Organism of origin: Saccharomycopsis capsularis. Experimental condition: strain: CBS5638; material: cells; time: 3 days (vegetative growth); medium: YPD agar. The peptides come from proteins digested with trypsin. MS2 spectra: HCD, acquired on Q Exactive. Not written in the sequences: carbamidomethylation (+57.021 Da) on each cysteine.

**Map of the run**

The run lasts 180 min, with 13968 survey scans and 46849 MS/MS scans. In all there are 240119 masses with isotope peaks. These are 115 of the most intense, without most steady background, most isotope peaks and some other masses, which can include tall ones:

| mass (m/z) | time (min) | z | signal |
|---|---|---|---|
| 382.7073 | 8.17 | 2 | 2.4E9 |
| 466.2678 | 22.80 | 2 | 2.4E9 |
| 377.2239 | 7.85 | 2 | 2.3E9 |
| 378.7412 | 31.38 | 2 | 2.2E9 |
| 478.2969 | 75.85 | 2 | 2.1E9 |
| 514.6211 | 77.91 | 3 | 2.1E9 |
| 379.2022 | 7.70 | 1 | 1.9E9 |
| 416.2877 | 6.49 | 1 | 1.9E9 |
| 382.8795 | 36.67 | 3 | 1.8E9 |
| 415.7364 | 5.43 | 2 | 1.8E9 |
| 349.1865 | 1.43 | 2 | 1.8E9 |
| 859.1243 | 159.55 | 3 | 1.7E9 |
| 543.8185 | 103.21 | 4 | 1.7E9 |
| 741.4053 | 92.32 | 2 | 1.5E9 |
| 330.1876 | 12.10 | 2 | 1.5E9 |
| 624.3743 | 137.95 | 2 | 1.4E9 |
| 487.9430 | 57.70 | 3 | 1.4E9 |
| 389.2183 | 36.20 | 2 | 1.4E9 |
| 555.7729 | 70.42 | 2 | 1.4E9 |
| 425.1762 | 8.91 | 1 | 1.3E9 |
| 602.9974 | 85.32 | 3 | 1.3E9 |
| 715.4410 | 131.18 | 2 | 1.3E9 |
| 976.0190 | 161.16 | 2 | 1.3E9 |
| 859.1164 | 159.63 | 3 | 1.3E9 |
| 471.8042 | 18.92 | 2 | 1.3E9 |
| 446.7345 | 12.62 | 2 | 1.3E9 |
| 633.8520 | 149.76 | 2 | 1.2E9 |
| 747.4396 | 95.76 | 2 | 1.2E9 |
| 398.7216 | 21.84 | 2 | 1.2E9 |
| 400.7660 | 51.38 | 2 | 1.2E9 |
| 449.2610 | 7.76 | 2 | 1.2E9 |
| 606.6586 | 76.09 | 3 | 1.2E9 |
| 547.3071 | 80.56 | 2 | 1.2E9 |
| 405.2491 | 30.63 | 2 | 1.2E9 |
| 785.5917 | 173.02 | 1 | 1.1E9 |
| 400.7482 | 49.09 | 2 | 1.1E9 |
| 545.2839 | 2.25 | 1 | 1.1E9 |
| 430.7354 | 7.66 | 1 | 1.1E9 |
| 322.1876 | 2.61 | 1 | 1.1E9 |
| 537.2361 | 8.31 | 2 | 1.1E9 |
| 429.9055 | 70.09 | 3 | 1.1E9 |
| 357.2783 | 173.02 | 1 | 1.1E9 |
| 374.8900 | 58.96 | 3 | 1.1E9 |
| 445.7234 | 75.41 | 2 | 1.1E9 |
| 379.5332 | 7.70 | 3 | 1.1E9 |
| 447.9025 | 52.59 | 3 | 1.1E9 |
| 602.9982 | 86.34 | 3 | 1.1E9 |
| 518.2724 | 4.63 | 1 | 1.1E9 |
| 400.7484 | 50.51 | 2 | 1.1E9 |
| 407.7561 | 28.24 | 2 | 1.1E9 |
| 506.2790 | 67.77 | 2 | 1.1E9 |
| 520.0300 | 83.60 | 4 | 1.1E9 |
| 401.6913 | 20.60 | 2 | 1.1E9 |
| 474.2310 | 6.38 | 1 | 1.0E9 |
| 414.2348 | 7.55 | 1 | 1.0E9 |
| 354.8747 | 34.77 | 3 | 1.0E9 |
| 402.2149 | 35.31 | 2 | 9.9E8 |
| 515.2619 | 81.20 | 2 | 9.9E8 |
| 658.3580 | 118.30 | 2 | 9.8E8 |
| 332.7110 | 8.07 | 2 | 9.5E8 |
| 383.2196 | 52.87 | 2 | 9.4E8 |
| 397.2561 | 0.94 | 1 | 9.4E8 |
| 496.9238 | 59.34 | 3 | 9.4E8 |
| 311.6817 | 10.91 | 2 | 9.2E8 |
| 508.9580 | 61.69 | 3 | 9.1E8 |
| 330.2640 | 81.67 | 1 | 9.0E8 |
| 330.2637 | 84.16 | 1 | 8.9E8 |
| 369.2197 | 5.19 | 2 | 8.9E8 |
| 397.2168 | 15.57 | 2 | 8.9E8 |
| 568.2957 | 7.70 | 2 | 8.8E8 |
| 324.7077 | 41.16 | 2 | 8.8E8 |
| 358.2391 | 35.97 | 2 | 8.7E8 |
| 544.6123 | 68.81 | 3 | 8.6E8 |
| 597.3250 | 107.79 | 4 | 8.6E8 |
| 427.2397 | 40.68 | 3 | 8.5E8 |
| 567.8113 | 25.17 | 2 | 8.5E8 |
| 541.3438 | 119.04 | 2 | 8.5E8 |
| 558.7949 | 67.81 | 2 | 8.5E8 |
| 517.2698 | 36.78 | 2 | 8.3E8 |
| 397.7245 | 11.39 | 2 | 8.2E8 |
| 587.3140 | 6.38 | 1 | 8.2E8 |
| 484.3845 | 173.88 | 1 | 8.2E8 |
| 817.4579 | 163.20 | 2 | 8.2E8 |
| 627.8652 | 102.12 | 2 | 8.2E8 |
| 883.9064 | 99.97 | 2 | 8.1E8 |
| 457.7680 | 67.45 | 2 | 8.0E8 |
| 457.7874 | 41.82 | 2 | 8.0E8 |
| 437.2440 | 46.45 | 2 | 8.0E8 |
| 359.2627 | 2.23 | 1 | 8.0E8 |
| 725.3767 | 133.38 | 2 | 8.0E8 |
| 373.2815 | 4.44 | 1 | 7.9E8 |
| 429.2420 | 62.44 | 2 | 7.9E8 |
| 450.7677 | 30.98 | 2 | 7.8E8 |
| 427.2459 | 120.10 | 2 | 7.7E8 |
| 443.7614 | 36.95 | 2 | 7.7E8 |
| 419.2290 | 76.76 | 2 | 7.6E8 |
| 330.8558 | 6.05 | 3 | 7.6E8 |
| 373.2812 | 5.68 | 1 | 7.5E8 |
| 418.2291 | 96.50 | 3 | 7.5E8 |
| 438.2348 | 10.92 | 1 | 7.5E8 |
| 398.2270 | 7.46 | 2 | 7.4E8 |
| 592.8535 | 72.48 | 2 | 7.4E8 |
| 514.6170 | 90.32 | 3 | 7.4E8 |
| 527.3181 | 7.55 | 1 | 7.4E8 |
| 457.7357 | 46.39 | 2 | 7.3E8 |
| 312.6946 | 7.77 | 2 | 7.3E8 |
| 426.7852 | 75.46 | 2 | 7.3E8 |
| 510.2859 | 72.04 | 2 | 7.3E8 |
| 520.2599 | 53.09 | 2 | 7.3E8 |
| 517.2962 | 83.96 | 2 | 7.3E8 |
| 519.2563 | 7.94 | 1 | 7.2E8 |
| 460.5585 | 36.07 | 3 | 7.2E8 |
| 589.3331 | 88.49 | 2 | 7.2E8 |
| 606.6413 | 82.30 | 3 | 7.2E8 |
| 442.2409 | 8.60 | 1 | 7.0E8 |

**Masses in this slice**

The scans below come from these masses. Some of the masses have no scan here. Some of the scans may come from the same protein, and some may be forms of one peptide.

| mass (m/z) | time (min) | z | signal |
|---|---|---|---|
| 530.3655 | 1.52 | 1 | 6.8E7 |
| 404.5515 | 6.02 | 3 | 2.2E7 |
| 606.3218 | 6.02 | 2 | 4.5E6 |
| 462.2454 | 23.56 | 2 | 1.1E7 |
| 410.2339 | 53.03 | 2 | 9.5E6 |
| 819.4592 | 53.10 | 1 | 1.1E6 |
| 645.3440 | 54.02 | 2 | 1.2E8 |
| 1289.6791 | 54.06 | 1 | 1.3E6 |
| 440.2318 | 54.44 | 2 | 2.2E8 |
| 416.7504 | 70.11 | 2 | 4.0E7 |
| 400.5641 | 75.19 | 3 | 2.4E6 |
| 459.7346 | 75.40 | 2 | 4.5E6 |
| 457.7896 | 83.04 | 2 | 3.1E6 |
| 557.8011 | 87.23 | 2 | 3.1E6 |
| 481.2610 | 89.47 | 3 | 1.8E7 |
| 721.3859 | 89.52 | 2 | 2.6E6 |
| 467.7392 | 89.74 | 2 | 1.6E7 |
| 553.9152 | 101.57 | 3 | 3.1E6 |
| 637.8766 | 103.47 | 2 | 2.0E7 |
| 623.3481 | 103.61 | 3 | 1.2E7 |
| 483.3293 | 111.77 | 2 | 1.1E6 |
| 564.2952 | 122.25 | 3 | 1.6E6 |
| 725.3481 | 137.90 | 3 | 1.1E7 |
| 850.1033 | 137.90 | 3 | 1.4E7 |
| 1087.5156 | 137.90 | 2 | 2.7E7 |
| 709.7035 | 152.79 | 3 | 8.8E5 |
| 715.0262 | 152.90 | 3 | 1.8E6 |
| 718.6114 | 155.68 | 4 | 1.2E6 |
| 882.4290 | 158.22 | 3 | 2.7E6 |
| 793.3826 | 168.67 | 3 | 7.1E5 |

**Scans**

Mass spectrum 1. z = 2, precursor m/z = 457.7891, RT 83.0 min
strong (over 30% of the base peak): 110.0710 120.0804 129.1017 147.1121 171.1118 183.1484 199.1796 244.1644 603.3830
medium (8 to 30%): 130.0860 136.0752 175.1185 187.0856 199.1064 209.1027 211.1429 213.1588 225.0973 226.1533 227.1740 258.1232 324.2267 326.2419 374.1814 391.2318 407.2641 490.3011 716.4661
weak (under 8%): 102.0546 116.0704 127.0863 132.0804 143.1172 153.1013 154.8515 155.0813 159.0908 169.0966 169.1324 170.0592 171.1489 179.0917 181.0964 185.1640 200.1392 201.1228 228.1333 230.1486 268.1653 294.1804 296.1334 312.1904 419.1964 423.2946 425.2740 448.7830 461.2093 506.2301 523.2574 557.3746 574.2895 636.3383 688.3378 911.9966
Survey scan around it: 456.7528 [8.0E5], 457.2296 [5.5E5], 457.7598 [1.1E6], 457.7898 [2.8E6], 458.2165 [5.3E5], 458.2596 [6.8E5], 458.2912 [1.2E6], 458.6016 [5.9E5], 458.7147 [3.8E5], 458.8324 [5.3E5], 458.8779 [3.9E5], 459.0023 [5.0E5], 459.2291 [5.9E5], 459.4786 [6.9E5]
Match: TPIIVFPK
Estimated probability: 0.99
Next best: none in contention
Peak assignments: y1 = 147.1121, y2 = 244.1644, y3 = 391.2318, y4 = 490.3011, y5 = 603.3830, y6 = 716.4661, y7^2+ = 407.2641, b2 = 199.1064, b3 = 312.1904, b4 = 425.2740, y1-H2O = 129.1017, y1-NH3 = 130.0860, y2-H2O = 226.1533, b2-H2O = 181.0964, b3-H2O = 294.1804, a2 = 171.1118, p-H2O^2+ = 448.7830, PI-CO internal = 183.1484, IV-CO internal = 185.1640, II-CO internal = 199.1796, PI internal = 211.1429, IV internal = 213.1588, II internal = 227.1740, PII internal = 324.2267, IIV internal = 326.2419, PIIV internal = 423.2946, immonium F = 120.0804

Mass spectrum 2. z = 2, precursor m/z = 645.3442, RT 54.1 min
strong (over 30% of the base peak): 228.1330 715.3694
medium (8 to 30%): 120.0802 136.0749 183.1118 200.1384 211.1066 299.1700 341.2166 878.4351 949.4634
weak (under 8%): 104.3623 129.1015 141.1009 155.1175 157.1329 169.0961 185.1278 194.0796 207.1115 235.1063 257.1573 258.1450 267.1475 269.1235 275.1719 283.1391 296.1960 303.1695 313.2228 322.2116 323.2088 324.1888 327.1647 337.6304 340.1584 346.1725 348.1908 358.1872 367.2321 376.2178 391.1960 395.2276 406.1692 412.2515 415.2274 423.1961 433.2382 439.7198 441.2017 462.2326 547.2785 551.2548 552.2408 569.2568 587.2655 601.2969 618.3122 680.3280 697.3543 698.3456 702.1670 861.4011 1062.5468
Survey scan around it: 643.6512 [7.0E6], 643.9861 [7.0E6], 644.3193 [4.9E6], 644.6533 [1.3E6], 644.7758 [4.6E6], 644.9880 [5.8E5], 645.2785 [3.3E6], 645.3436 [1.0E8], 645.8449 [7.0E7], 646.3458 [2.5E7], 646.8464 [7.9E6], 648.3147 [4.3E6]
Match: LNIAYPANGTQK
Estimated probability: 0.99
Next best: none in contention
Peak assignments: y2 = 275.1719, y3 = 376.2178, y4 = 433.2382, y5 = 547.2785, y6 = 618.3122, y7 = 715.3694, y7^2+ = 358.1872, y8 = 878.4351, y8^2+ = 439.7198, y9 = 949.4634, y10 = 1062.5468, b2 = 228.1330, b3 = 341.2166, b4 = 412.2515, y1-H2O = 129.1015, y2-H2O = 257.1573, y2-NH3 = 258.1450, y4-H2O = 415.2274, y6-NH3 = 601.2969, y7-H2O = 697.3543, y7-NH3 = 698.3456, y8-NH3 = 861.4011, b2-NH3 = 211.1066, b3-H2O = 323.2088, b3-NH3 = 324.1888, b4-NH3 = 395.2276, a2 = 200.1384, a3 = 313.2228, PA-CO internal = 141.1009, IA-CO internal = 157.1329, PA internal = 169.0961, IA internal = 185.1278, AY-CO internal = 207.1115, AY internal = 235.1063, PAN internal = 283.1391, NIA internal = 299.1700, PANG internal = 340.1584, IAY internal = 348.1908, NIAY internal = 462.2326, immonium Y = 136.0749

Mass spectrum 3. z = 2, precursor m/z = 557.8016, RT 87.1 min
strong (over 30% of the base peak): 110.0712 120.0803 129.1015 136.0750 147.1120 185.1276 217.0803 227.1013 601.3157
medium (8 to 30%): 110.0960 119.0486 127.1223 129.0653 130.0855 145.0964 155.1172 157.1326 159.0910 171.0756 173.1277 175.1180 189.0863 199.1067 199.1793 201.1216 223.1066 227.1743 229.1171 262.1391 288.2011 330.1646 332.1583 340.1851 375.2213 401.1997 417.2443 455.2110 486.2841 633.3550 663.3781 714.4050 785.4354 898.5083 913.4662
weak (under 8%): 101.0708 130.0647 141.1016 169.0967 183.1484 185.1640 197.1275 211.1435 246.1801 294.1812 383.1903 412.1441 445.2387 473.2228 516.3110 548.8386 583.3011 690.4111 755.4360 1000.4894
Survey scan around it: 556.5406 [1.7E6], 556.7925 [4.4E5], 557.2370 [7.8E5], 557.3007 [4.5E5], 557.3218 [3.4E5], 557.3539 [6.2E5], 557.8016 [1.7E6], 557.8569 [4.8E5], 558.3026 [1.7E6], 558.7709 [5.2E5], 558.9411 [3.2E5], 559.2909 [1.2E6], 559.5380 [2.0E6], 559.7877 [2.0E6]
Match: LSSYFVEIR picked at isotope +1
Estimated probability: 0.90
Next best: none in contention
Peak assignments: y1 = 175.1180, y2 = 288.2011, y3 = 417.2443, y4 = 516.3110, y5 = 663.3781, y7 = 913.4662, b2 = 201.1216, a2 = 173.1277, immonium F = 120.0803, immonium Y = 136.0750

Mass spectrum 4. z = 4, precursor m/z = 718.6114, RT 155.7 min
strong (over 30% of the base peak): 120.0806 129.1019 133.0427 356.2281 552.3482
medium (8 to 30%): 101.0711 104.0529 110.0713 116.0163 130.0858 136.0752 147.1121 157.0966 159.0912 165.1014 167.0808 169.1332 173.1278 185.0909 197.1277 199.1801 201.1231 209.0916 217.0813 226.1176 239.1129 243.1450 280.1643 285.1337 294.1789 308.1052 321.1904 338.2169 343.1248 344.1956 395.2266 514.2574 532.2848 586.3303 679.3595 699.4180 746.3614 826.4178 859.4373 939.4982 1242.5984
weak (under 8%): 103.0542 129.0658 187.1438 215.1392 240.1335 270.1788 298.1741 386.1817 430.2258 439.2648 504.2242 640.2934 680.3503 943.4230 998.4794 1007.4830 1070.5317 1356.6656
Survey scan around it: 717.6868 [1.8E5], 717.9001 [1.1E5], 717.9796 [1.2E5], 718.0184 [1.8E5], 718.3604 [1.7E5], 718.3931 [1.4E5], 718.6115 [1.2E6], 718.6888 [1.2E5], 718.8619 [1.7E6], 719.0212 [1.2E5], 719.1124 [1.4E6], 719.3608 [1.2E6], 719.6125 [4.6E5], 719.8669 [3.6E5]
Match: NKIPVFCPSLTDGSIGDMLFFHTFK
Estimated probability: 0.99
Next best: none in contention
Peak assignments: y1 = 147.1121, y2 = 294.1789, y3 = 395.2266, y4 = 532.2848, y5 = 679.3595, y6 = 826.4178, y7 = 939.4982, y8 = 1070.5317, y10 = 1242.5984, b2 = 243.1450, b3 = 356.2281, b5 = 552.3482, b6 = 699.4180, b7 = 859.4373, b7^2+ = 430.2258, y1-H2O = 129.1019, y1-NH3 = 130.0858, y18-NH3^2+ = 998.4794, b2-NH3 = 226.1176, b3-H2O = 338.2169, PS-CO internal = 157.0966, PS-H2O internal = 167.0808, PV-CO internal = 169.1332, SL-CO internal = 173.1278, PS internal = 185.0909, LT-CO internal = 187.1438, PV internal = 197.1277, SL internal = 201.1231, LT internal = 215.1392, TD internal = 217.0813, HT internal = 239.1129, PSL-H2O internal = 280.1643, FH internal = 285.1337, PSL internal = 298.1741, FC internal = 308.1052, PVF internal = 344.1956, FHT internal = 386.1817, PVFC internal = 504.2242, immonium M = 104.0529, immonium H = 110.0713, immonium F = 120.0806, immonium C(cam) = 133.0427

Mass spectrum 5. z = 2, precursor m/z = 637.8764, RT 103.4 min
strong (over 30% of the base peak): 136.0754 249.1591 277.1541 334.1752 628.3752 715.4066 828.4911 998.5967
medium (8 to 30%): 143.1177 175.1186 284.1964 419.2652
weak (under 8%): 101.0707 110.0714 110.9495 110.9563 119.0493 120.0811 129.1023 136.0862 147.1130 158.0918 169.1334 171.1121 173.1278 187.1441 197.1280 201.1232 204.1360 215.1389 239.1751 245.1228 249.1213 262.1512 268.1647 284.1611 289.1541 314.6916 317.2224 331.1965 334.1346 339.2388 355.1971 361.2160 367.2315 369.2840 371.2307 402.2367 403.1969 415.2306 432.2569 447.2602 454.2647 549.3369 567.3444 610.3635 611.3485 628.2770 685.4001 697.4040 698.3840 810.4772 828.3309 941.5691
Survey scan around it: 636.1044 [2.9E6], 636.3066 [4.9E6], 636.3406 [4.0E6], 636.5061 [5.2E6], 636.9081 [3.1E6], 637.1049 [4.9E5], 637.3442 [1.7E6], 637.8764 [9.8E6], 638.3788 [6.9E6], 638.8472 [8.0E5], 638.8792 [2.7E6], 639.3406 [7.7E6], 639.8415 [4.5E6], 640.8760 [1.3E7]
Match: YLGILSPVAVSR
Estimated probability: 0.99
Next best: none in contention
Peak assignments: y1 = 175.1186, y2 = 262.1512, y3 = 361.2160, y4 = 432.2569, y6 = 628.3752, y6^2+ = 314.6916, y7 = 715.4066, y8 = 828.4911, y9 = 941.5691, y10 = 998.5967, b2 = 277.1541, b3 = 334.1752, b4 = 447.2602, y1-NH3 = 158.0918, y2-NH3 = 245.1228, y4-NH3 = 415.2306, y6-H2O = 610.3635, y6-NH3 = 611.3485, y7-H2O = 697.4040, y7-NH3 = 698.3840, y8-H2O = 810.4772, a2 = 249.1591, a4 = 419.2652, LG-CO internal = 143.1177, PV-CO internal = 169.1334, LG internal = 171.1121, LS-CO internal = 173.1278, PV internal = 197.1280, LS internal = 201.1232, PVA internal = 268.1647, SPV internal = 284.1611, LGI internal = 284.1964, SPVA internal = 355.1971, PVAV internal = 367.2315, GILS internal = 371.2307, PVAVS internal = 454.2647, immonium Y = 136.0754

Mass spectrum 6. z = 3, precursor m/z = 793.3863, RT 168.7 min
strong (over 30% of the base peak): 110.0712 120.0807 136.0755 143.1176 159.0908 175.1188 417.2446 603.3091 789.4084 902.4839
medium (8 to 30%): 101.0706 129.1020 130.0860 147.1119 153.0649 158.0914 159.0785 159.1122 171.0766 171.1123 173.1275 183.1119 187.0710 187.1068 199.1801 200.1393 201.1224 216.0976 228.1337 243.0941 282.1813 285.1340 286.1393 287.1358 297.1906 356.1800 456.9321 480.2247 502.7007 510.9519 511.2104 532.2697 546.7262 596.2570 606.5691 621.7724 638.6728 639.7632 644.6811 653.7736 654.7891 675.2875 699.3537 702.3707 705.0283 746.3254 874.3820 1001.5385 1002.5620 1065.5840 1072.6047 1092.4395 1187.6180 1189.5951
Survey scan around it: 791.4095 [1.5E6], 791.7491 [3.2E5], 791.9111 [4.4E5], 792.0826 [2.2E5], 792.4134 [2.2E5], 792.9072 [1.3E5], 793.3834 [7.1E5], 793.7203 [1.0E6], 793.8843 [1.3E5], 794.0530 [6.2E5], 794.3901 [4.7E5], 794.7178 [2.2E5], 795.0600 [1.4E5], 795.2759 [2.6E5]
Match: FHN(deam)QFAQM(ox)AVDAVLSVADLER
Estimated probability: 0.60
Next best: FHNQ(deam)FAQM(ox)AVDAVLSVADLER (confidence 0.35)
Same sequence; the site is what is uncertain.
Peak assignments for the first candidate: y1 = 175.1188, y3 = 417.2446, y4 = 532.2697, y5 = 603.3091, y6 = 702.3707, y7 = 789.4084, y8 = 902.4839, y10 = 1072.6047, y11 = 1187.6180, b2 = 285.1340, b5 = 675.2875, b6 = 746.3254, b7 = 874.3820, b8^2+ = 511.2104, b9 = 1092.4395, b9^2+ = 546.7262, b10^2+ = 596.2570, b11^2+ = 653.7736, y1-NH3 = 158.0914, y2-NH3 = 287.1358, b8-NH3^2+ = 502.7007, AV-CO internal = 143.1176, SV-CO internal = 159.1122, AV internal = 171.1123, LS-CO internal = 173.1275, LS-H2O internal = 183.1119, DA internal = 187.0710, SV internal = 187.1068, LS internal = 201.1224, AVD internal = 286.1393, immonium Q = 101.0706, immonium H = 110.0712, immonium F = 120.0807

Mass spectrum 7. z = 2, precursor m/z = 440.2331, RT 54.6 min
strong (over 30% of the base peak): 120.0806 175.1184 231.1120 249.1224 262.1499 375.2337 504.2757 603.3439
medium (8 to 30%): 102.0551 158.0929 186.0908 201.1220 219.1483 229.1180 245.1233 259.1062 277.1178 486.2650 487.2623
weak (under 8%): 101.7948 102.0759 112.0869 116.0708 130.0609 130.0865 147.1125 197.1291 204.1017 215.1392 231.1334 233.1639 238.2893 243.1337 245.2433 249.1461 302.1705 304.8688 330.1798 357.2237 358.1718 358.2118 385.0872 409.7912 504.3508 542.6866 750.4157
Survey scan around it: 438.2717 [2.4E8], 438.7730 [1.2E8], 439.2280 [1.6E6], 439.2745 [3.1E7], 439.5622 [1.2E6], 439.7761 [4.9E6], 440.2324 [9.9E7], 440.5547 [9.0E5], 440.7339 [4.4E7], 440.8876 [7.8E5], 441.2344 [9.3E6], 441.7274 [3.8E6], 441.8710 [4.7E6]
Match: EFVELSR
Estimated probability: 0.99
Next best: none in contention
Peak assignments: y1 = 175.1184, y2 = 262.1499, y3 = 375.2337, y4 = 504.2757, y5 = 603.3439, y6 = 750.4157, b2 = 277.1178, y1-NH3 = 158.0929, y2-NH3 = 245.1233, y3-H2O = 357.2237, y4-H2O = 486.2650, b2-H2O = 259.1062, b3-H2O = 358.1718, a1 = 102.0551, a2 = 249.1224, LS internal = 201.1220, EL-CO internal = 215.1392, VE internal = 229.1180, EL internal = 243.1337, immonium R-NH3 = 112.0869, immonium F = 120.0806

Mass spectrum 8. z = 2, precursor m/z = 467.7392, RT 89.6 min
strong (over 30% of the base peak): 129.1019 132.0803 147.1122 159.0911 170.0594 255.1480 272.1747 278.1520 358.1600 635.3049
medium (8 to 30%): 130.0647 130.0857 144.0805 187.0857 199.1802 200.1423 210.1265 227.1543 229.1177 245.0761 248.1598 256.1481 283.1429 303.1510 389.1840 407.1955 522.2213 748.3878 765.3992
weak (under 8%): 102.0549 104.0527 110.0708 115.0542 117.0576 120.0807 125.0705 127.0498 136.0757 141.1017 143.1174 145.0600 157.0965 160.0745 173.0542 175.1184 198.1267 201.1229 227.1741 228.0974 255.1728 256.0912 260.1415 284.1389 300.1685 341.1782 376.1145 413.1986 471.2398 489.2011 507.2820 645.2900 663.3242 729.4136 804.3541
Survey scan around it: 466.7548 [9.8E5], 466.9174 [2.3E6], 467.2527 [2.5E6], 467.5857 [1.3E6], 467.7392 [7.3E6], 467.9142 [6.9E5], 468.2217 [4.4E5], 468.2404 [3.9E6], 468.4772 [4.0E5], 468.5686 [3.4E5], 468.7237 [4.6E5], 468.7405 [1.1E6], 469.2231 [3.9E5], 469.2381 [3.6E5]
Match: WIIDEMK
Estimated probability: 0.99
Next best: none in contention
Peak assignments: y1 = 147.1122, y2 = 278.1520, y3 = 407.1955, y4 = 522.2213, y5 = 635.3049, y6 = 748.3878, b2 = 300.1685, y1-H2O = 129.1019, y1-NH3 = 130.0857, y2-H2O = 260.1415, y3-H2O = 389.1840, a2 = 272.1747, IDE internal = 358.1600, DEM internal = 376.1145, IIDE internal = 471.2398, IDEM internal = 489.2011, immonium E = 102.0549, immonium M = 104.0527, immonium W = 159.0911

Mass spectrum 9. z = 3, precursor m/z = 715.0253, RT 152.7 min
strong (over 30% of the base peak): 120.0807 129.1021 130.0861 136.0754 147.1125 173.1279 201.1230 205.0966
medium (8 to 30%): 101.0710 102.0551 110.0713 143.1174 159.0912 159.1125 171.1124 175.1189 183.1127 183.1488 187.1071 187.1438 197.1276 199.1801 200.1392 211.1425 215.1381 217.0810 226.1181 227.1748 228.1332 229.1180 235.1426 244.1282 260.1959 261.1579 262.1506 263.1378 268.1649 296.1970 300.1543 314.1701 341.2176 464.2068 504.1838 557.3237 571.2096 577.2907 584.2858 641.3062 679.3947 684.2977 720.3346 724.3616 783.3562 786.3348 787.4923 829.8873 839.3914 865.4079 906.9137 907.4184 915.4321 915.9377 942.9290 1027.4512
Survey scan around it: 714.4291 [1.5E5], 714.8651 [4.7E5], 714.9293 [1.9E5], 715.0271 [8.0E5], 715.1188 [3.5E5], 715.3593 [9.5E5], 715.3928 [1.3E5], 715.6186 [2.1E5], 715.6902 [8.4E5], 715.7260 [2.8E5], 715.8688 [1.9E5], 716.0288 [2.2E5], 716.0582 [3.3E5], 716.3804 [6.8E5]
Match: LSITAVEAFPVDAFSPEAIK, carrying a calcium ion in place of two protons (+37.947 Da) at an undetermined site
Estimated probability: 0.40
Next best: something else (confidence 0.60)
Peak assignments: y1 = 147.1125, y2 = 260.1959, y5 = 557.3237, y17^2+ = 915.4321, b2 = 201.1230, y1-H2O = 129.1021, y1-NH3 = 130.0861, y6-NH3^2+ = 314.1701, y17-NH3^2+ = 906.9137, b2-H2O = 183.1127, b3-H2O = 296.1970, a2 = 173.1279, AVE internal = 300.1543, immonium E = 102.0551, immonium F = 120.0807, y17-NH3^2+ 13C = 907.4184, y17^2+ 13C = 915.9377

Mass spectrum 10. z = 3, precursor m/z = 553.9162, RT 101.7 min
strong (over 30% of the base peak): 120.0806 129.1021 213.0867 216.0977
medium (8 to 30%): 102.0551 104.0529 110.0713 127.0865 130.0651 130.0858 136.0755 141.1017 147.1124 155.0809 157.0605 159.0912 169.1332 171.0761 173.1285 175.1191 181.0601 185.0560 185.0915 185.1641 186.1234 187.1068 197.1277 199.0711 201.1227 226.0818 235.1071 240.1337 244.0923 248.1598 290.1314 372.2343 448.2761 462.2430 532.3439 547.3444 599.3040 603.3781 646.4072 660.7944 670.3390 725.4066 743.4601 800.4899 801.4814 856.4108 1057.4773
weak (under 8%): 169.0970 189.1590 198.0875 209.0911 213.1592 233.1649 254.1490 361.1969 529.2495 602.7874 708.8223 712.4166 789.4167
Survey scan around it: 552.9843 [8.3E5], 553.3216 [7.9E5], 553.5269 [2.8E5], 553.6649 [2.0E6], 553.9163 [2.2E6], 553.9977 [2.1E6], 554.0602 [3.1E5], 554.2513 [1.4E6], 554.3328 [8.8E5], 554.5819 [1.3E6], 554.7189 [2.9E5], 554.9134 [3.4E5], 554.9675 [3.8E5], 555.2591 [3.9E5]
Match: NEPDFSNWAHTWR
Estimated probability: 0.99
Next best: none in contention
Peak assignments: y1 = 175.1191, y2 = 361.1969, y3 = 462.2430, y4 = 599.3040, y5 = 670.3390, y6 = 856.4108, y8 = 1057.4773, y8^2+ = 529.2495, y9^2+ = 602.7874, y11^2+ = 708.8223, b2 = 244.0923, b2-H2O = 226.0818, a2 = 216.0977, immonium E = 102.0551, immonium H = 110.0713, immonium F = 120.0806, immonium W = 159.0912

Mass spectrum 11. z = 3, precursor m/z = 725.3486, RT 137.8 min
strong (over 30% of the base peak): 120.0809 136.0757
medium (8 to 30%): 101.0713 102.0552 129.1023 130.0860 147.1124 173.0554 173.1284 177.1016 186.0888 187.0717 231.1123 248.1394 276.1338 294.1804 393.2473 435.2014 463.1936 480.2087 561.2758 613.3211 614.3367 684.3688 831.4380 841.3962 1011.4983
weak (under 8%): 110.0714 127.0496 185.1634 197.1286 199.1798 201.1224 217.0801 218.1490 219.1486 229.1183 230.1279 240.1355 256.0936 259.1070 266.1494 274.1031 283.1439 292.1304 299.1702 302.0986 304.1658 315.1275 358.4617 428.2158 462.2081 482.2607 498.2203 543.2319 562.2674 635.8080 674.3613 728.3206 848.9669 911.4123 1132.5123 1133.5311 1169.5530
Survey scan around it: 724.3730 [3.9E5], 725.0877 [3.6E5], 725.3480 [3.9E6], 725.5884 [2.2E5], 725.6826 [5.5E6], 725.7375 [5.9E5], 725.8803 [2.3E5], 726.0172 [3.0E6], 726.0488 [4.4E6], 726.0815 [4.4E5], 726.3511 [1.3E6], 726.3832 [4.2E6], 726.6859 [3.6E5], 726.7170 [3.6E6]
Match: IGQEVEGDLVGDEFAGYVFK picked at isotope +2
Estimated probability: 0.85
Next best: something else (confidence 0.15)
Peak assignments: y1 = 147.1124, y2 = 294.1804, y3 = 393.2473, y3^2+ = 197.1286, y6 = 684.3688, y7 = 831.4380, b3 = 299.1702, b4 = 428.2158, y1-H2O = 129.1023, y1-NH3 = 130.0860, FAG internal = 276.1338, AGY internal = 292.1304, EGD internal = 302.0986, GQE internal = 315.1275, immonium Q = 101.0713, immonium E = 102.0552, immonium F = 120.0809, immonium Y = 136.0757

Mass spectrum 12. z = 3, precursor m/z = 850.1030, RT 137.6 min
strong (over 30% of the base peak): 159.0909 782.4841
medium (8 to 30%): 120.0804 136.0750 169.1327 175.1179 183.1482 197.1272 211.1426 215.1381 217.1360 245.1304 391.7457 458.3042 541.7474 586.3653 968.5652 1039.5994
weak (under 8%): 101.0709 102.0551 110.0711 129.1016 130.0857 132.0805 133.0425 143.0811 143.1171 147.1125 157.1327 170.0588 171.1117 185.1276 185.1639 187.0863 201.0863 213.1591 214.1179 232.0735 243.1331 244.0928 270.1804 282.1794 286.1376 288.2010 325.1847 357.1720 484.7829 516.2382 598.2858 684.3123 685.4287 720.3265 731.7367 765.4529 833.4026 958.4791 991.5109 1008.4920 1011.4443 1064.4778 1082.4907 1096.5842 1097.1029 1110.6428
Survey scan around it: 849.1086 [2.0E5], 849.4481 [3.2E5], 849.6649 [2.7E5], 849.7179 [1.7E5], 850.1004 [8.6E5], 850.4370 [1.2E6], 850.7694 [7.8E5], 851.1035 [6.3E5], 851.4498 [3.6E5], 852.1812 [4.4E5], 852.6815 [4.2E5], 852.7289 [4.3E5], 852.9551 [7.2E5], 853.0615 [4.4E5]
Match: EIEQHTICALGDAAAWPVQGLIR
Estimated probability: 0.99
Next best: none in contention
Peak assignments: y1 = 175.1179, y2 = 288.2010, y4 = 458.3042, y5 = 586.3653, y6 = 685.4287, y7 = 782.4841, y7^2+ = 391.7457, y8 = 968.5652, y8^2+ = 484.7829, y9 = 1039.5994, y10 = 1110.6428, b2 = 243.1331, b8 = 1011.4443, b9 = 1082.4907, b9^2+ = 541.7474, b10^2+ = 598.2858, b12^2+ = 684.3123, y7-NH3 = 765.4529, b6-H2O = 720.3265, b7-H2O = 833.4026, b9-H2O = 1064.4778, a1 = 102.0551, a2 = 215.1381, AA internal = 143.0811, LG-CO internal = 143.1171, AL-CO internal = 157.1327, PV-CO internal = 169.1327, LG internal = 171.1117, AL internal = 185.1276, PV internal = 197.1272, AAA internal = 214.1179, CA internal = 232.0735, GDA internal = 244.0928, LGD internal = 286.1376, PVQ internal = 325.1847, ALGD internal = 357.1720, immonium Q = 101.0709, immonium H = 110.0711, immonium C(cam) = 133.0425, immonium W = 159.0909

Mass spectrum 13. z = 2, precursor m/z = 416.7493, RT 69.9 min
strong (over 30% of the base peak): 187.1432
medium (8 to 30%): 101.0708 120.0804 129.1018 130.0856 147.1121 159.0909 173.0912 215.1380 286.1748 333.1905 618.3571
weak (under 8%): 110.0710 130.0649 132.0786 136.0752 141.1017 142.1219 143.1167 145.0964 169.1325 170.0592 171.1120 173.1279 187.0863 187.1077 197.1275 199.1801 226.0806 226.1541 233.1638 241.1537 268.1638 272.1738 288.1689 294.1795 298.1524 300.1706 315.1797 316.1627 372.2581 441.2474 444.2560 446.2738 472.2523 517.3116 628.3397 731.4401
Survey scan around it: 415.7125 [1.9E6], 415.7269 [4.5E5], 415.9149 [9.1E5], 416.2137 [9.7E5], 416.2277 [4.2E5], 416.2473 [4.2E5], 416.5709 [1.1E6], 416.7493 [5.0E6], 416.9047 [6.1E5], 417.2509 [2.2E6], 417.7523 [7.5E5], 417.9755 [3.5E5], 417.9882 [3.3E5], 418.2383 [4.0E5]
Match: TITALWK
Estimated probability: 0.99
Next best: none in contention
Peak assignments: y1 = 147.1121, y2 = 333.1905, y3 = 446.2738, y4 = 517.3116, y5 = 618.3571, y6 = 731.4401, b2 = 215.1380, y1-H2O = 129.1018, y1-NH3 = 130.0856, y2-H2O = 315.1797, y2-NH3 = 316.1627, b2-H2O = 197.1275, a2 = 187.1432, TA-CO internal = 145.0964, TA internal = 173.0912, ITA-H2O internal = 268.1638, LW-CO internal = 272.1738, ITA internal = 286.1748, LW internal = 300.1706, TALW internal = 472.2523, immonium W = 159.0909

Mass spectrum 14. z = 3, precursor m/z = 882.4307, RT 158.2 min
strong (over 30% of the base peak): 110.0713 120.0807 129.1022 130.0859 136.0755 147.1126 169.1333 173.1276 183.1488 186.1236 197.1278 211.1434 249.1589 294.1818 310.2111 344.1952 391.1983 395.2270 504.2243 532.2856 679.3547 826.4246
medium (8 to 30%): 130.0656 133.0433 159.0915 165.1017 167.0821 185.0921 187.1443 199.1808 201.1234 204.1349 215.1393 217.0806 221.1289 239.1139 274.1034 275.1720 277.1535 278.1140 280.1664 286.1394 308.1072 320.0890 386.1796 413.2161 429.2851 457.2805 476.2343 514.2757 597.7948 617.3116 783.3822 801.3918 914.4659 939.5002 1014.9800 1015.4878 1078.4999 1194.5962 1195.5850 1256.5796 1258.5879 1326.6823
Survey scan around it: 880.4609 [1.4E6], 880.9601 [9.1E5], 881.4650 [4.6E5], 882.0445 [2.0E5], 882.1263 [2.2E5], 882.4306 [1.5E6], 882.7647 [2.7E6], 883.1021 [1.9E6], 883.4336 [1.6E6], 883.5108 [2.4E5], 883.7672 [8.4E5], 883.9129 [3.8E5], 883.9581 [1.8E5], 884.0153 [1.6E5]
Relative to scan 4, the neutral mass is about 226.15 Da lighter. Shared peaks include scan 4's y1, y2, y3, y4, y5, y6 and y7.
Match: IPVFCPSLTDGSIGDM(ox)LFFHTFK
Estimated probability: 0.98
Next best: none in contention
Peak assignments: y1 = 147.1126, y2 = 294.1818, y3 = 395.2270, y4 = 532.2856, y5 = 679.3547, y6 = 826.4246, y7 = 939.5002, y10 = 1258.5879, y18^2+ = 1014.9800, b2 = 211.1434, b3 = 310.2111, b4 = 457.2805, b5 = 617.3116, b7 = 801.3918, b8 = 914.4659, y1-H2O = 129.1022, y1-NH3 = 130.0859, y2-NH3 = 277.1535, y4-H2O = 514.2757, y10-CH4SO = 1194.5962, b7-H2O = 783.3822, b12-H2O = 1256.5796, a2 = 183.1488, a4 = 429.2851, PS-H2O internal = 167.0821, PV-CO internal = 169.1333, SL-CO internal = 173.1276, PS internal = 185.0921, LT-CO internal = 187.1443, PV internal = 197.1278, SL internal = 201.1234, LT internal = 215.1393, TD internal = 217.0806, HT internal = 239.1139, TDG internal = 274.1034, IGD internal = 286.1394, FC internal = 308.1072, GDM(ox) internal = 320.0890, PVF internal = 344.1952, FHT internal = 386.1796, PVFC internal = 504.2243, immonium H = 110.0713, immonium F = 120.0807, immonium C(cam) = 133.0433, y18^2+ 13C = 1015.4878

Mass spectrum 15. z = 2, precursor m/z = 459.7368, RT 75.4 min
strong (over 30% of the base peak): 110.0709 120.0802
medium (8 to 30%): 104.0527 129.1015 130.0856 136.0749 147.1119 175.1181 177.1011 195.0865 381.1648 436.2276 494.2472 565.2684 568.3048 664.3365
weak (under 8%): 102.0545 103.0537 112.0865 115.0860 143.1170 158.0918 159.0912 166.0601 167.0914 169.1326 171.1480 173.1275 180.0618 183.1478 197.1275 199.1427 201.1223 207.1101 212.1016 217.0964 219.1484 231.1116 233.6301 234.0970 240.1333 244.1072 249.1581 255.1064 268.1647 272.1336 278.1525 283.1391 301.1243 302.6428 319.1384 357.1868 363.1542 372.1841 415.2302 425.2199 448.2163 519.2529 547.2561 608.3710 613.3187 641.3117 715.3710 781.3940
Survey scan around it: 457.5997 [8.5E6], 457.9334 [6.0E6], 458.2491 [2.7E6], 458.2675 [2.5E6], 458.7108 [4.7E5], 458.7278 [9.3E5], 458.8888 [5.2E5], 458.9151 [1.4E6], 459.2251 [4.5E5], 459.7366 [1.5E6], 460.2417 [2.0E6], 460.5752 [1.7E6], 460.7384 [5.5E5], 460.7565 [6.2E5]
Match: HGWLFMK
Estimated probability: 0.98
Next best: none in contention
Peak assignments: y1 = 147.1119, y2 = 278.1525, y3 = 425.2199, y6 = 781.3940, b2 = 195.0865, b3 = 381.1648, b4 = 494.2472, b5 = 641.3117, y1-H2O = 129.1015, y1-NH3 = 130.0856, b3-H2O = 363.1542, a2 = 167.0914, a5 = 613.3187, GW internal = 244.1072, GWL internal = 357.1868, immonium M = 104.0527, immonium H = 110.0709, immonium F = 120.0802, immonium W = 159.0912

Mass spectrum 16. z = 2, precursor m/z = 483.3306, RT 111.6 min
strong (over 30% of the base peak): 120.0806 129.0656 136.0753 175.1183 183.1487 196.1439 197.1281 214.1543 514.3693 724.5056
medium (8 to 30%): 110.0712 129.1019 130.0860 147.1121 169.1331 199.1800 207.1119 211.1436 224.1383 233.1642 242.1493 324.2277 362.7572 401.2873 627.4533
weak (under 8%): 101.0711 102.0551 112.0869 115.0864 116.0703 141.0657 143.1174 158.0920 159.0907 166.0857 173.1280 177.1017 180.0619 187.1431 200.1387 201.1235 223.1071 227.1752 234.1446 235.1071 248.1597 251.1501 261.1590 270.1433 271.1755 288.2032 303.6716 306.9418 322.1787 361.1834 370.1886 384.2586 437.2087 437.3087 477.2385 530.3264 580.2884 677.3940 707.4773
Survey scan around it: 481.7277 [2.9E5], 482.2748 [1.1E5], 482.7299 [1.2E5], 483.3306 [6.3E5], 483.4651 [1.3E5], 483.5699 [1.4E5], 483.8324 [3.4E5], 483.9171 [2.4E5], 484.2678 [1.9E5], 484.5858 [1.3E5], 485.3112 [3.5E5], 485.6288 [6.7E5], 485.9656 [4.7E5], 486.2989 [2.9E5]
Match: QLPLLILR
Estimated probability: 0.99
Next best: none in contention
Peak assignments: y1 = 175.1183, y2 = 288.2032, y3 = 401.2873, y4 = 514.3693, y5 = 627.4533, y6 = 724.5056, y6^2+ = 362.7572, b2 = 242.1493, y1-NH3 = 158.0920, y2-NH3 = 271.1755, y3-NH3 = 384.2586, y6-NH3 = 707.4773, b2-H2O = 224.1383, b3-NH3 = 322.1787, a1 = 101.0711, a2 = 214.1543, LPL internal = 324.2277, LPLL internal = 437.3087, immonium R-NH3 = 112.0869

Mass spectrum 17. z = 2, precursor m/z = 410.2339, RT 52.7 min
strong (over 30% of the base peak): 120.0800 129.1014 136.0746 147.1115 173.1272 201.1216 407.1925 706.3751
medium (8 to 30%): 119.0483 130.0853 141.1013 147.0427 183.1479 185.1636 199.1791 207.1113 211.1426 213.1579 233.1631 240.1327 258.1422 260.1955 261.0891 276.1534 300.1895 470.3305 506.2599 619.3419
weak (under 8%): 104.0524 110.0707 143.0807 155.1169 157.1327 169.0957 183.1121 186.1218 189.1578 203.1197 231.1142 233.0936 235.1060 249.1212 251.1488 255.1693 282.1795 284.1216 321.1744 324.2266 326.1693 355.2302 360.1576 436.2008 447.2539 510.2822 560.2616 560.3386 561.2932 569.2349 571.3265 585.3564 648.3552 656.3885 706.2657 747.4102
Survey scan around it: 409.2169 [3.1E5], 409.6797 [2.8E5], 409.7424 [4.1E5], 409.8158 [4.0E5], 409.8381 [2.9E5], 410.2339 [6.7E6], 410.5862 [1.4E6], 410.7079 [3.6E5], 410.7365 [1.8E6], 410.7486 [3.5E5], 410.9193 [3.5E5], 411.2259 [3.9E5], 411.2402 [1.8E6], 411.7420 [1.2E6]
Match: ISLVMEK
Estimated probability: 0.98
Next best: none in contention
Peak assignments: y1 = 147.1115, y2 = 276.1534, y3 = 407.1925, y4 = 506.2599, y5 = 619.3419, y6 = 706.3751, b2 = 201.1216, y1-H2O = 129.1014, y1-NH3 = 130.0853, y2-H2O = 258.1422, b2-H2O = 183.1121, a2 = 173.1272, SLV-H2O internal = 282.1795, SLV internal = 300.1895, VME internal = 360.1576, immonium M = 104.0524

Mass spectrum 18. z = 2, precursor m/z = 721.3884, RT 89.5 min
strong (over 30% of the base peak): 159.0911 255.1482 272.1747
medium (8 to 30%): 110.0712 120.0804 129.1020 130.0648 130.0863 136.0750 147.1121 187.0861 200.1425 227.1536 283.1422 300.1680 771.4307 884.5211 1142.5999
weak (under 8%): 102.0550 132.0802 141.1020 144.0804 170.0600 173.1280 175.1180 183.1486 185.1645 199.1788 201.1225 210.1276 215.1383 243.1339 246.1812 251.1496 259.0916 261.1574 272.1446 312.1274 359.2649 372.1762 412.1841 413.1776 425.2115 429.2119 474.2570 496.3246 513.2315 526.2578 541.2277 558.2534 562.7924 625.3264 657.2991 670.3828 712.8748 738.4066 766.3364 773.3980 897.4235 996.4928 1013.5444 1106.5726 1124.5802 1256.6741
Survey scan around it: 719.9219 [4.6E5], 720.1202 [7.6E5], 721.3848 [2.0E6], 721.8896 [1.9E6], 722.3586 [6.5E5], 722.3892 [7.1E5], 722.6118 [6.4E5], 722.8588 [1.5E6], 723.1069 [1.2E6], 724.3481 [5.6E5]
Match: WIEELTSSHLVK
Estimated probability: 0.99
Next best: none in contention
Peak assignments: y1 = 147.1121, y2 = 246.1812, y3 = 359.2649, y4 = 496.3246, y6 = 670.3828, y7 = 771.4307, y8 = 884.5211, y9 = 1013.5444, y10 = 1142.5999, b2 = 300.1680, b3 = 429.2119, b4 = 558.2534, y1-H2O = 129.1020, y1-NH3 = 130.0863, y10-H2O = 1124.5802, y10-H2O^2+ = 562.7924, a2 = 272.1747, p-NH3^2+ = 712.8748, LT internal = 215.1383, IE internal = 243.1339, HL internal = 251.1496, EE internal = 259.0916, SSH internal = 312.1274, IEE internal = 372.1762, TSSH internal = 413.1776, SSHL internal = 425.2115, immonium E = 102.0550, immonium H = 110.0712, immonium W = 159.0911

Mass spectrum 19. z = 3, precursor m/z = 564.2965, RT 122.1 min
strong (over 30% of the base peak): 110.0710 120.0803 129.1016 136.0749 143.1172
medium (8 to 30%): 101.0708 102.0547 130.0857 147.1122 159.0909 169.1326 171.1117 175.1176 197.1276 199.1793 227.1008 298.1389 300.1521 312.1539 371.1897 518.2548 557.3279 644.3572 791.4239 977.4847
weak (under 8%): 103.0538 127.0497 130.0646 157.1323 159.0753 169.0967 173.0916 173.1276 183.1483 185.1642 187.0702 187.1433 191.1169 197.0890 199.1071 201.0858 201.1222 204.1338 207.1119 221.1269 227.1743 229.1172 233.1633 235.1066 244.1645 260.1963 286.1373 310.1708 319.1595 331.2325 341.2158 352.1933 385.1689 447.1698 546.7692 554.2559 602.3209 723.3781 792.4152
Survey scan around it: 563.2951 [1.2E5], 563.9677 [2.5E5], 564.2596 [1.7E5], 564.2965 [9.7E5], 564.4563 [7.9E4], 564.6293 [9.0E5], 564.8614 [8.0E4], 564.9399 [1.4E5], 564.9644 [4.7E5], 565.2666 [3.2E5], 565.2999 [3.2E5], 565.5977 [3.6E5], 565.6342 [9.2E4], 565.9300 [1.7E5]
Match: AVEAFPVDAFSPEAIK
Estimated probability: 0.99
Next best: none in contention
Peak assignments: y1 = 147.1122, y2 = 260.1963, y3 = 331.2325, y5 = 557.3279, y6 = 644.3572, y7 = 791.4239, y9 = 977.4847, b2 = 171.1117, b3 = 300.1521, b4 = 371.1897, b5 = 518.2548, y1-H2O = 129.1016, y1-NH3 = 130.0857, a2 = 143.1172, VDA internal = 286.1373, PEA internal = 298.1389, PVD internal = 312.1539, SPEA internal = 385.1689, immonium E = 102.0547, immonium F = 120.0803

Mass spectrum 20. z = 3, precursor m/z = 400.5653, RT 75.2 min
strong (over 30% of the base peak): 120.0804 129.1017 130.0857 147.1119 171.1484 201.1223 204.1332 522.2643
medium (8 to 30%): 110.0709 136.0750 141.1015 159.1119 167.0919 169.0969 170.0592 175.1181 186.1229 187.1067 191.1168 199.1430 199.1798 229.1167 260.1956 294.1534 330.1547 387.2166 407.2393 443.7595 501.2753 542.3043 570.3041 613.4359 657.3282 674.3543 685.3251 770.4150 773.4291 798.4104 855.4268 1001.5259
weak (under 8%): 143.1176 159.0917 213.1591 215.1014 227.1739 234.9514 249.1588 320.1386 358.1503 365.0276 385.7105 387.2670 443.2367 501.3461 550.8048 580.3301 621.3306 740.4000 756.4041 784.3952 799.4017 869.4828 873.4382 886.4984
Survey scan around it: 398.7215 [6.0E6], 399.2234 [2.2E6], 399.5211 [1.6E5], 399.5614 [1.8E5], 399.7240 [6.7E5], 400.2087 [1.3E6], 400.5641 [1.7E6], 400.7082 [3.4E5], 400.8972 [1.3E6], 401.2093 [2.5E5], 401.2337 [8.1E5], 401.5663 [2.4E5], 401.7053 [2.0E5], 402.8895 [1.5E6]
Match: no peptide assigned

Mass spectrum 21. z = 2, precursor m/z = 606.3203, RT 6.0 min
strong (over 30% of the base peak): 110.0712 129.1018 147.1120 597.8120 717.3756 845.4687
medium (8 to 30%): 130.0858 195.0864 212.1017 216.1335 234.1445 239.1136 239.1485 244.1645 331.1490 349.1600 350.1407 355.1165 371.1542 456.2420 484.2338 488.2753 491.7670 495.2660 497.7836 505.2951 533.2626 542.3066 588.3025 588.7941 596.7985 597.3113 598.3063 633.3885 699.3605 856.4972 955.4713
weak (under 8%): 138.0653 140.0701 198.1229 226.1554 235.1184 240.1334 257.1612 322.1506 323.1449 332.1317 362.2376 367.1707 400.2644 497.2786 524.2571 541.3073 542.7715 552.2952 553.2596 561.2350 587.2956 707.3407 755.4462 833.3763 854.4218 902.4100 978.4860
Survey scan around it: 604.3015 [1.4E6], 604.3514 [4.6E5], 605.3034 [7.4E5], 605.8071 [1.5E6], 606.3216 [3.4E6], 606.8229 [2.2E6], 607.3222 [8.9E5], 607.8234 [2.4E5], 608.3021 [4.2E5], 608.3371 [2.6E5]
Match: KQTHPDTGISK
Estimated probability: 0.99
Next best: none in contention
Peak assignments: y1 = 147.1120, y2 = 234.1445, y5 = 505.2951, y7 = 717.3756, y8 = 854.4218, y9 = 955.4713, b2 = 257.1612, b4 = 495.2660, b6 = 707.3407, b9 = 978.4860, b10^2+ = 533.2626, y1-H2O = 129.1018, y1-NH3 = 130.0858, y2-H2O = 216.1335, y5-NH3 = 488.2753, y7-H2O = 699.3605, b2-H2O = 239.1485, b2-NH3 = 240.1334, b10-H2O^2+ = 524.2571, p-H2O^2+ = 597.3113, p-NH3^2+ = 597.8120, HP internal = 235.1184, TH internal = 239.1136, QTH-H2O internal = 349.1600, QTH internal = 367.1707, PDTG internal = 371.1542, PDTGI internal = 484.2338, immonium H = 110.0712

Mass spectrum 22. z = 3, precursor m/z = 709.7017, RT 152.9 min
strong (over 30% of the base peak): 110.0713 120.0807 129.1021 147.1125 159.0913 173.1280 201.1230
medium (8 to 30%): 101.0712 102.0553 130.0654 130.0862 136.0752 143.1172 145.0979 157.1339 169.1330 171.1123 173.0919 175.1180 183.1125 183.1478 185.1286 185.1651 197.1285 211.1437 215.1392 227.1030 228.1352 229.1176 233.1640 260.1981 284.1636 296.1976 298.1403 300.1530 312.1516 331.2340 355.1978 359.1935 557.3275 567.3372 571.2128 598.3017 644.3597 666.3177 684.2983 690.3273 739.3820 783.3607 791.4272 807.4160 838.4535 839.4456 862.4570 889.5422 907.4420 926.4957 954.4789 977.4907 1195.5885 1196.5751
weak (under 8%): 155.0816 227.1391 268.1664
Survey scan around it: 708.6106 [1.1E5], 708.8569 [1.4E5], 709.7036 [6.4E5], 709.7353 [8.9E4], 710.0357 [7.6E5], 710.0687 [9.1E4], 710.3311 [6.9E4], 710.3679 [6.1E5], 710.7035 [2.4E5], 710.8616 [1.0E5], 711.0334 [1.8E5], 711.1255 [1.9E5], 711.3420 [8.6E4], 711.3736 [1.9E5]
Against scan 19, this peptide measures about 436.22 Da heavier. Recurring here: scan 19's y1, y2, y3, y5, y6, y7 and y9. Moved by the same mass: scan 19's b4 to 807.4160 (b8 here), b5 to 954.4789 (b9 here).
Match: LSITAVEAFPVDAFSPEAIK with a sodium ion in place of a proton (+21.982 Da); the site is not settled
Estimated probability: 0.90
Next best: none in contention
Peak assignments: y1 = 147.1125, y2 = 260.1981, y3 = 331.2340, y5 = 557.3275, y6 = 644.3597, y7 = 791.4272, y8 = 862.4570, y9 = 977.4907, y17^2+ = 907.4420, b2 = 201.1230, b8 = 807.4160, b9 = 954.4789, y1-H2O = 129.1021, y1-NH3 = 130.0862, b2-H2O = 183.1125, b3-H2O = 296.1976, a2 = 173.1280, a9 = 926.4957, PEA internal = 298.1403, PVD internal = 312.1516, immonium E = 102.0553, immonium F = 120.0807

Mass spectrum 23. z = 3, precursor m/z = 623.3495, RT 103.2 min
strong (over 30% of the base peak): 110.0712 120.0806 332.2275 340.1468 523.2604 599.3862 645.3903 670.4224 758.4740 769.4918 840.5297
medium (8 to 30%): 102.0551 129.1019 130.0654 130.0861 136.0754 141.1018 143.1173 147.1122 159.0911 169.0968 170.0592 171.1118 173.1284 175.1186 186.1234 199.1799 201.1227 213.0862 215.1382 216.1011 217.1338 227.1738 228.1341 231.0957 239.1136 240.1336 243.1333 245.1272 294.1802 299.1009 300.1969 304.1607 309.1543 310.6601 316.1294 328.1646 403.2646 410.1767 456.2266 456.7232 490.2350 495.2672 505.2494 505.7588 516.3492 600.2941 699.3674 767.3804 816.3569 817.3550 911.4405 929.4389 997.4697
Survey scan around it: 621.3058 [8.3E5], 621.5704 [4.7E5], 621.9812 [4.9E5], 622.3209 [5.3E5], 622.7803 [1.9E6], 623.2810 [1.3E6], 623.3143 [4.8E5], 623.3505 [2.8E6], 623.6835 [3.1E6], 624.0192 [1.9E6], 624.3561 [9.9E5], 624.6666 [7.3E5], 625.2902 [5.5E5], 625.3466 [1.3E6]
Match: PSTVTNVETVAVAPTILR
Estimated probability: 0.90
Next best: none in contention
Peak assignments: y1 = 175.1186, y5 = 599.3862, y5^2+ = 300.1969, y6 = 670.4224, y7 = 769.4918, y8 = 840.5297, b6 = 600.2941, b7 = 699.3674, b9-H2O = 911.4405, immonium E = 102.0551

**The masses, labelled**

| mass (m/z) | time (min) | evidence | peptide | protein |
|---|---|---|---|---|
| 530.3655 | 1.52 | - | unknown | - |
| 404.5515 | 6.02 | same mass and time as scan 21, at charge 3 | KQTHPDTGISK | Histone H2B (A0AAV5QUR4) |
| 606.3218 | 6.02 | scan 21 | KQTHPDTGISK | Histone H2B (A0AAV5QUR4) |
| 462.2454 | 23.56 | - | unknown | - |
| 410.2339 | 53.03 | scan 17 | ISLVMEK | Did2 protein (A0AAV5QHE4) |
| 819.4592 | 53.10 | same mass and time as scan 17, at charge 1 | ISLVMEK | Did2 protein (A0AAV5QHE4) |
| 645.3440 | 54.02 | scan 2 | LNIAYPANGTQK | 40S ribosomal protein S6 (A0AAV5QPE7) |
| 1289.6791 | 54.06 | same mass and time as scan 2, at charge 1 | LNIAYPANGTQK | 40S ribosomal protein S6 (A0AAV5QPE7) |
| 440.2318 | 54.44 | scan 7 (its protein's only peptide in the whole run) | EFVELSR | Ribosomal 60S subunit protein L38 (A0AAV5QFP0) (rests on one peptide) |
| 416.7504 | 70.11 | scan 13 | TITALWK | methylmalonate-semialdehyde dehydrogenase (CoA acylating) (A0AAV5QHM7) |
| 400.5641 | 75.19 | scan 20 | unknown | - |
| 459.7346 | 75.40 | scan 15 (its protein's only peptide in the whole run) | HGWLFMK | Sip3 protein (A0AAV5QFJ5) (rests on one peptide) |
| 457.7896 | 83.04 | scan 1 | TPIIVFPK | Membrane morphogenesis protein (A0AAV5QGQ3) |
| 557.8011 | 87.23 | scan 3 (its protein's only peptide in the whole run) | LSSYFVEIR picked at isotope +1 | DNA replication licensing factor MCM5 (A0AAV5QL21) (rests on one peptide) |
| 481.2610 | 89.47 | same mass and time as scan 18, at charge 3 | WIEELTSSHLVK | Vacuolar transporter chaperone (A0AAV5QTX1) |
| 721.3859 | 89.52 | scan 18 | WIEELTSSHLVK | Vacuolar transporter chaperone (A0AAV5QTX1) |
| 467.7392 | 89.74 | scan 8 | WIIDEMK | NADH dehydrogenase [ubiquinone] flavoprotein 1, mitochondrial (A0AAV5QQS4) |
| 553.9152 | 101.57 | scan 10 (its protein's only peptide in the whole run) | NEPDFSNWAHTWR | RNA exonuclease (A0AAV5QPH7) (rests on one peptide) |
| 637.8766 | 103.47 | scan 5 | YLGILSPVAVSR | Pentafunctional AROM polypeptide (A0AAV5QRL4) |
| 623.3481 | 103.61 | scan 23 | PSTVTNVETVAVAPTILR | NADH dehydrogenase [ubiquinone] flavoprotein 1, mitochondrial (A0AAV5QQS4) |
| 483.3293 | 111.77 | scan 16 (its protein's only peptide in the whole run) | QLPLLILR | MED5 (rests on one peptide) |
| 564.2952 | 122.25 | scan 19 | AVEAFPVDAFSPEAIK | ATP synthase subunit delta, mitochondrial (A0AAV5QQP6) |
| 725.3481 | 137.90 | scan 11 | IGQEVEGDLVGDEFAGYVFK picked at isotope +2 | 40S ribosomal protein S6 (A0AAV5QPE7) |
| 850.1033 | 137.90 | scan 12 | EIEQHTICALGDAAAWPVQGLIR | NADH dehydrogenase [ubiquinone] flavoprotein 1, mitochondrial (A0AAV5QQS4) |
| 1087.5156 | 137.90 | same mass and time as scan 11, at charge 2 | IGQEVEGDLVGDEFAGYVFK picked at isotope +2 | 40S ribosomal protein S6 (A0AAV5QPE7) |
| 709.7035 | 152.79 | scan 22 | LSITAVEAFPVDAFSPEAIK plus a sodium ion in place of a proton (+21.982 Da), site not determined | ATP synthase subunit delta, mitochondrial (A0AAV5QQP6) |
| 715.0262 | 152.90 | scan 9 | LSITAVEAFPVDAFSPEAIK with a calcium ion in place of two protons (+37.947 Da); the site is not settled (only a guess) | ATP synthase subunit delta, mitochondrial (A0AAV5QQP6), if the peptide is right |
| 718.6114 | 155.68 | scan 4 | NKIPVFCPSLTDGSIGDMLFFHTFK | Deoxyhypusine synthase (A0AAV5QRB1) |
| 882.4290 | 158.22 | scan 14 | IPVFCPSLTDGSIGDM(ox)LFFHTFK | Deoxyhypusine synthase (A0AAV5QRB1) |
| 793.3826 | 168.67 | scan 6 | FHN(deam)QFAQM(ox)AVDAVLSVADLER (site uncertain) | T-complex protein 1 subunit epsilon (A0AAV5QS21) |

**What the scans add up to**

- Scans 2 and 11: 2 peptides of 40S ribosomal protein S6 (DASC09_037600, A0AAV5QPE7, Saccharomycopsis crataegensis). These scans cover residues 3-14 and 32-51 of its 237 residues.
- Scans 4 and 14: 2 peptides of Deoxyhypusine synthase (DASC09_044110, A0AAV5QRB1, Saccharomycopsis crataegensis). These scans cover residues 242-266 of its 379 residues.
- Scans 8, 12 and 23: 3 peptides of NADH dehydrogenase [ubiquinone] flavoprotein 1, mitochondrial (DASC09_044290, A0AAV5QQS4, Saccharomycopsis crataegensis). These scans cover residues 74-80, 241-258 and 420-442 of its 488 residues.
- Scans 19 and 22: 2 peptides of ATP synthase subunit delta, mitochondrial (DASC09_038030, A0AAV5QQP6, Saccharomycopsis crataegensis). These scans cover residues 104-123 of its 159 residues. Scan 9 may belong here too.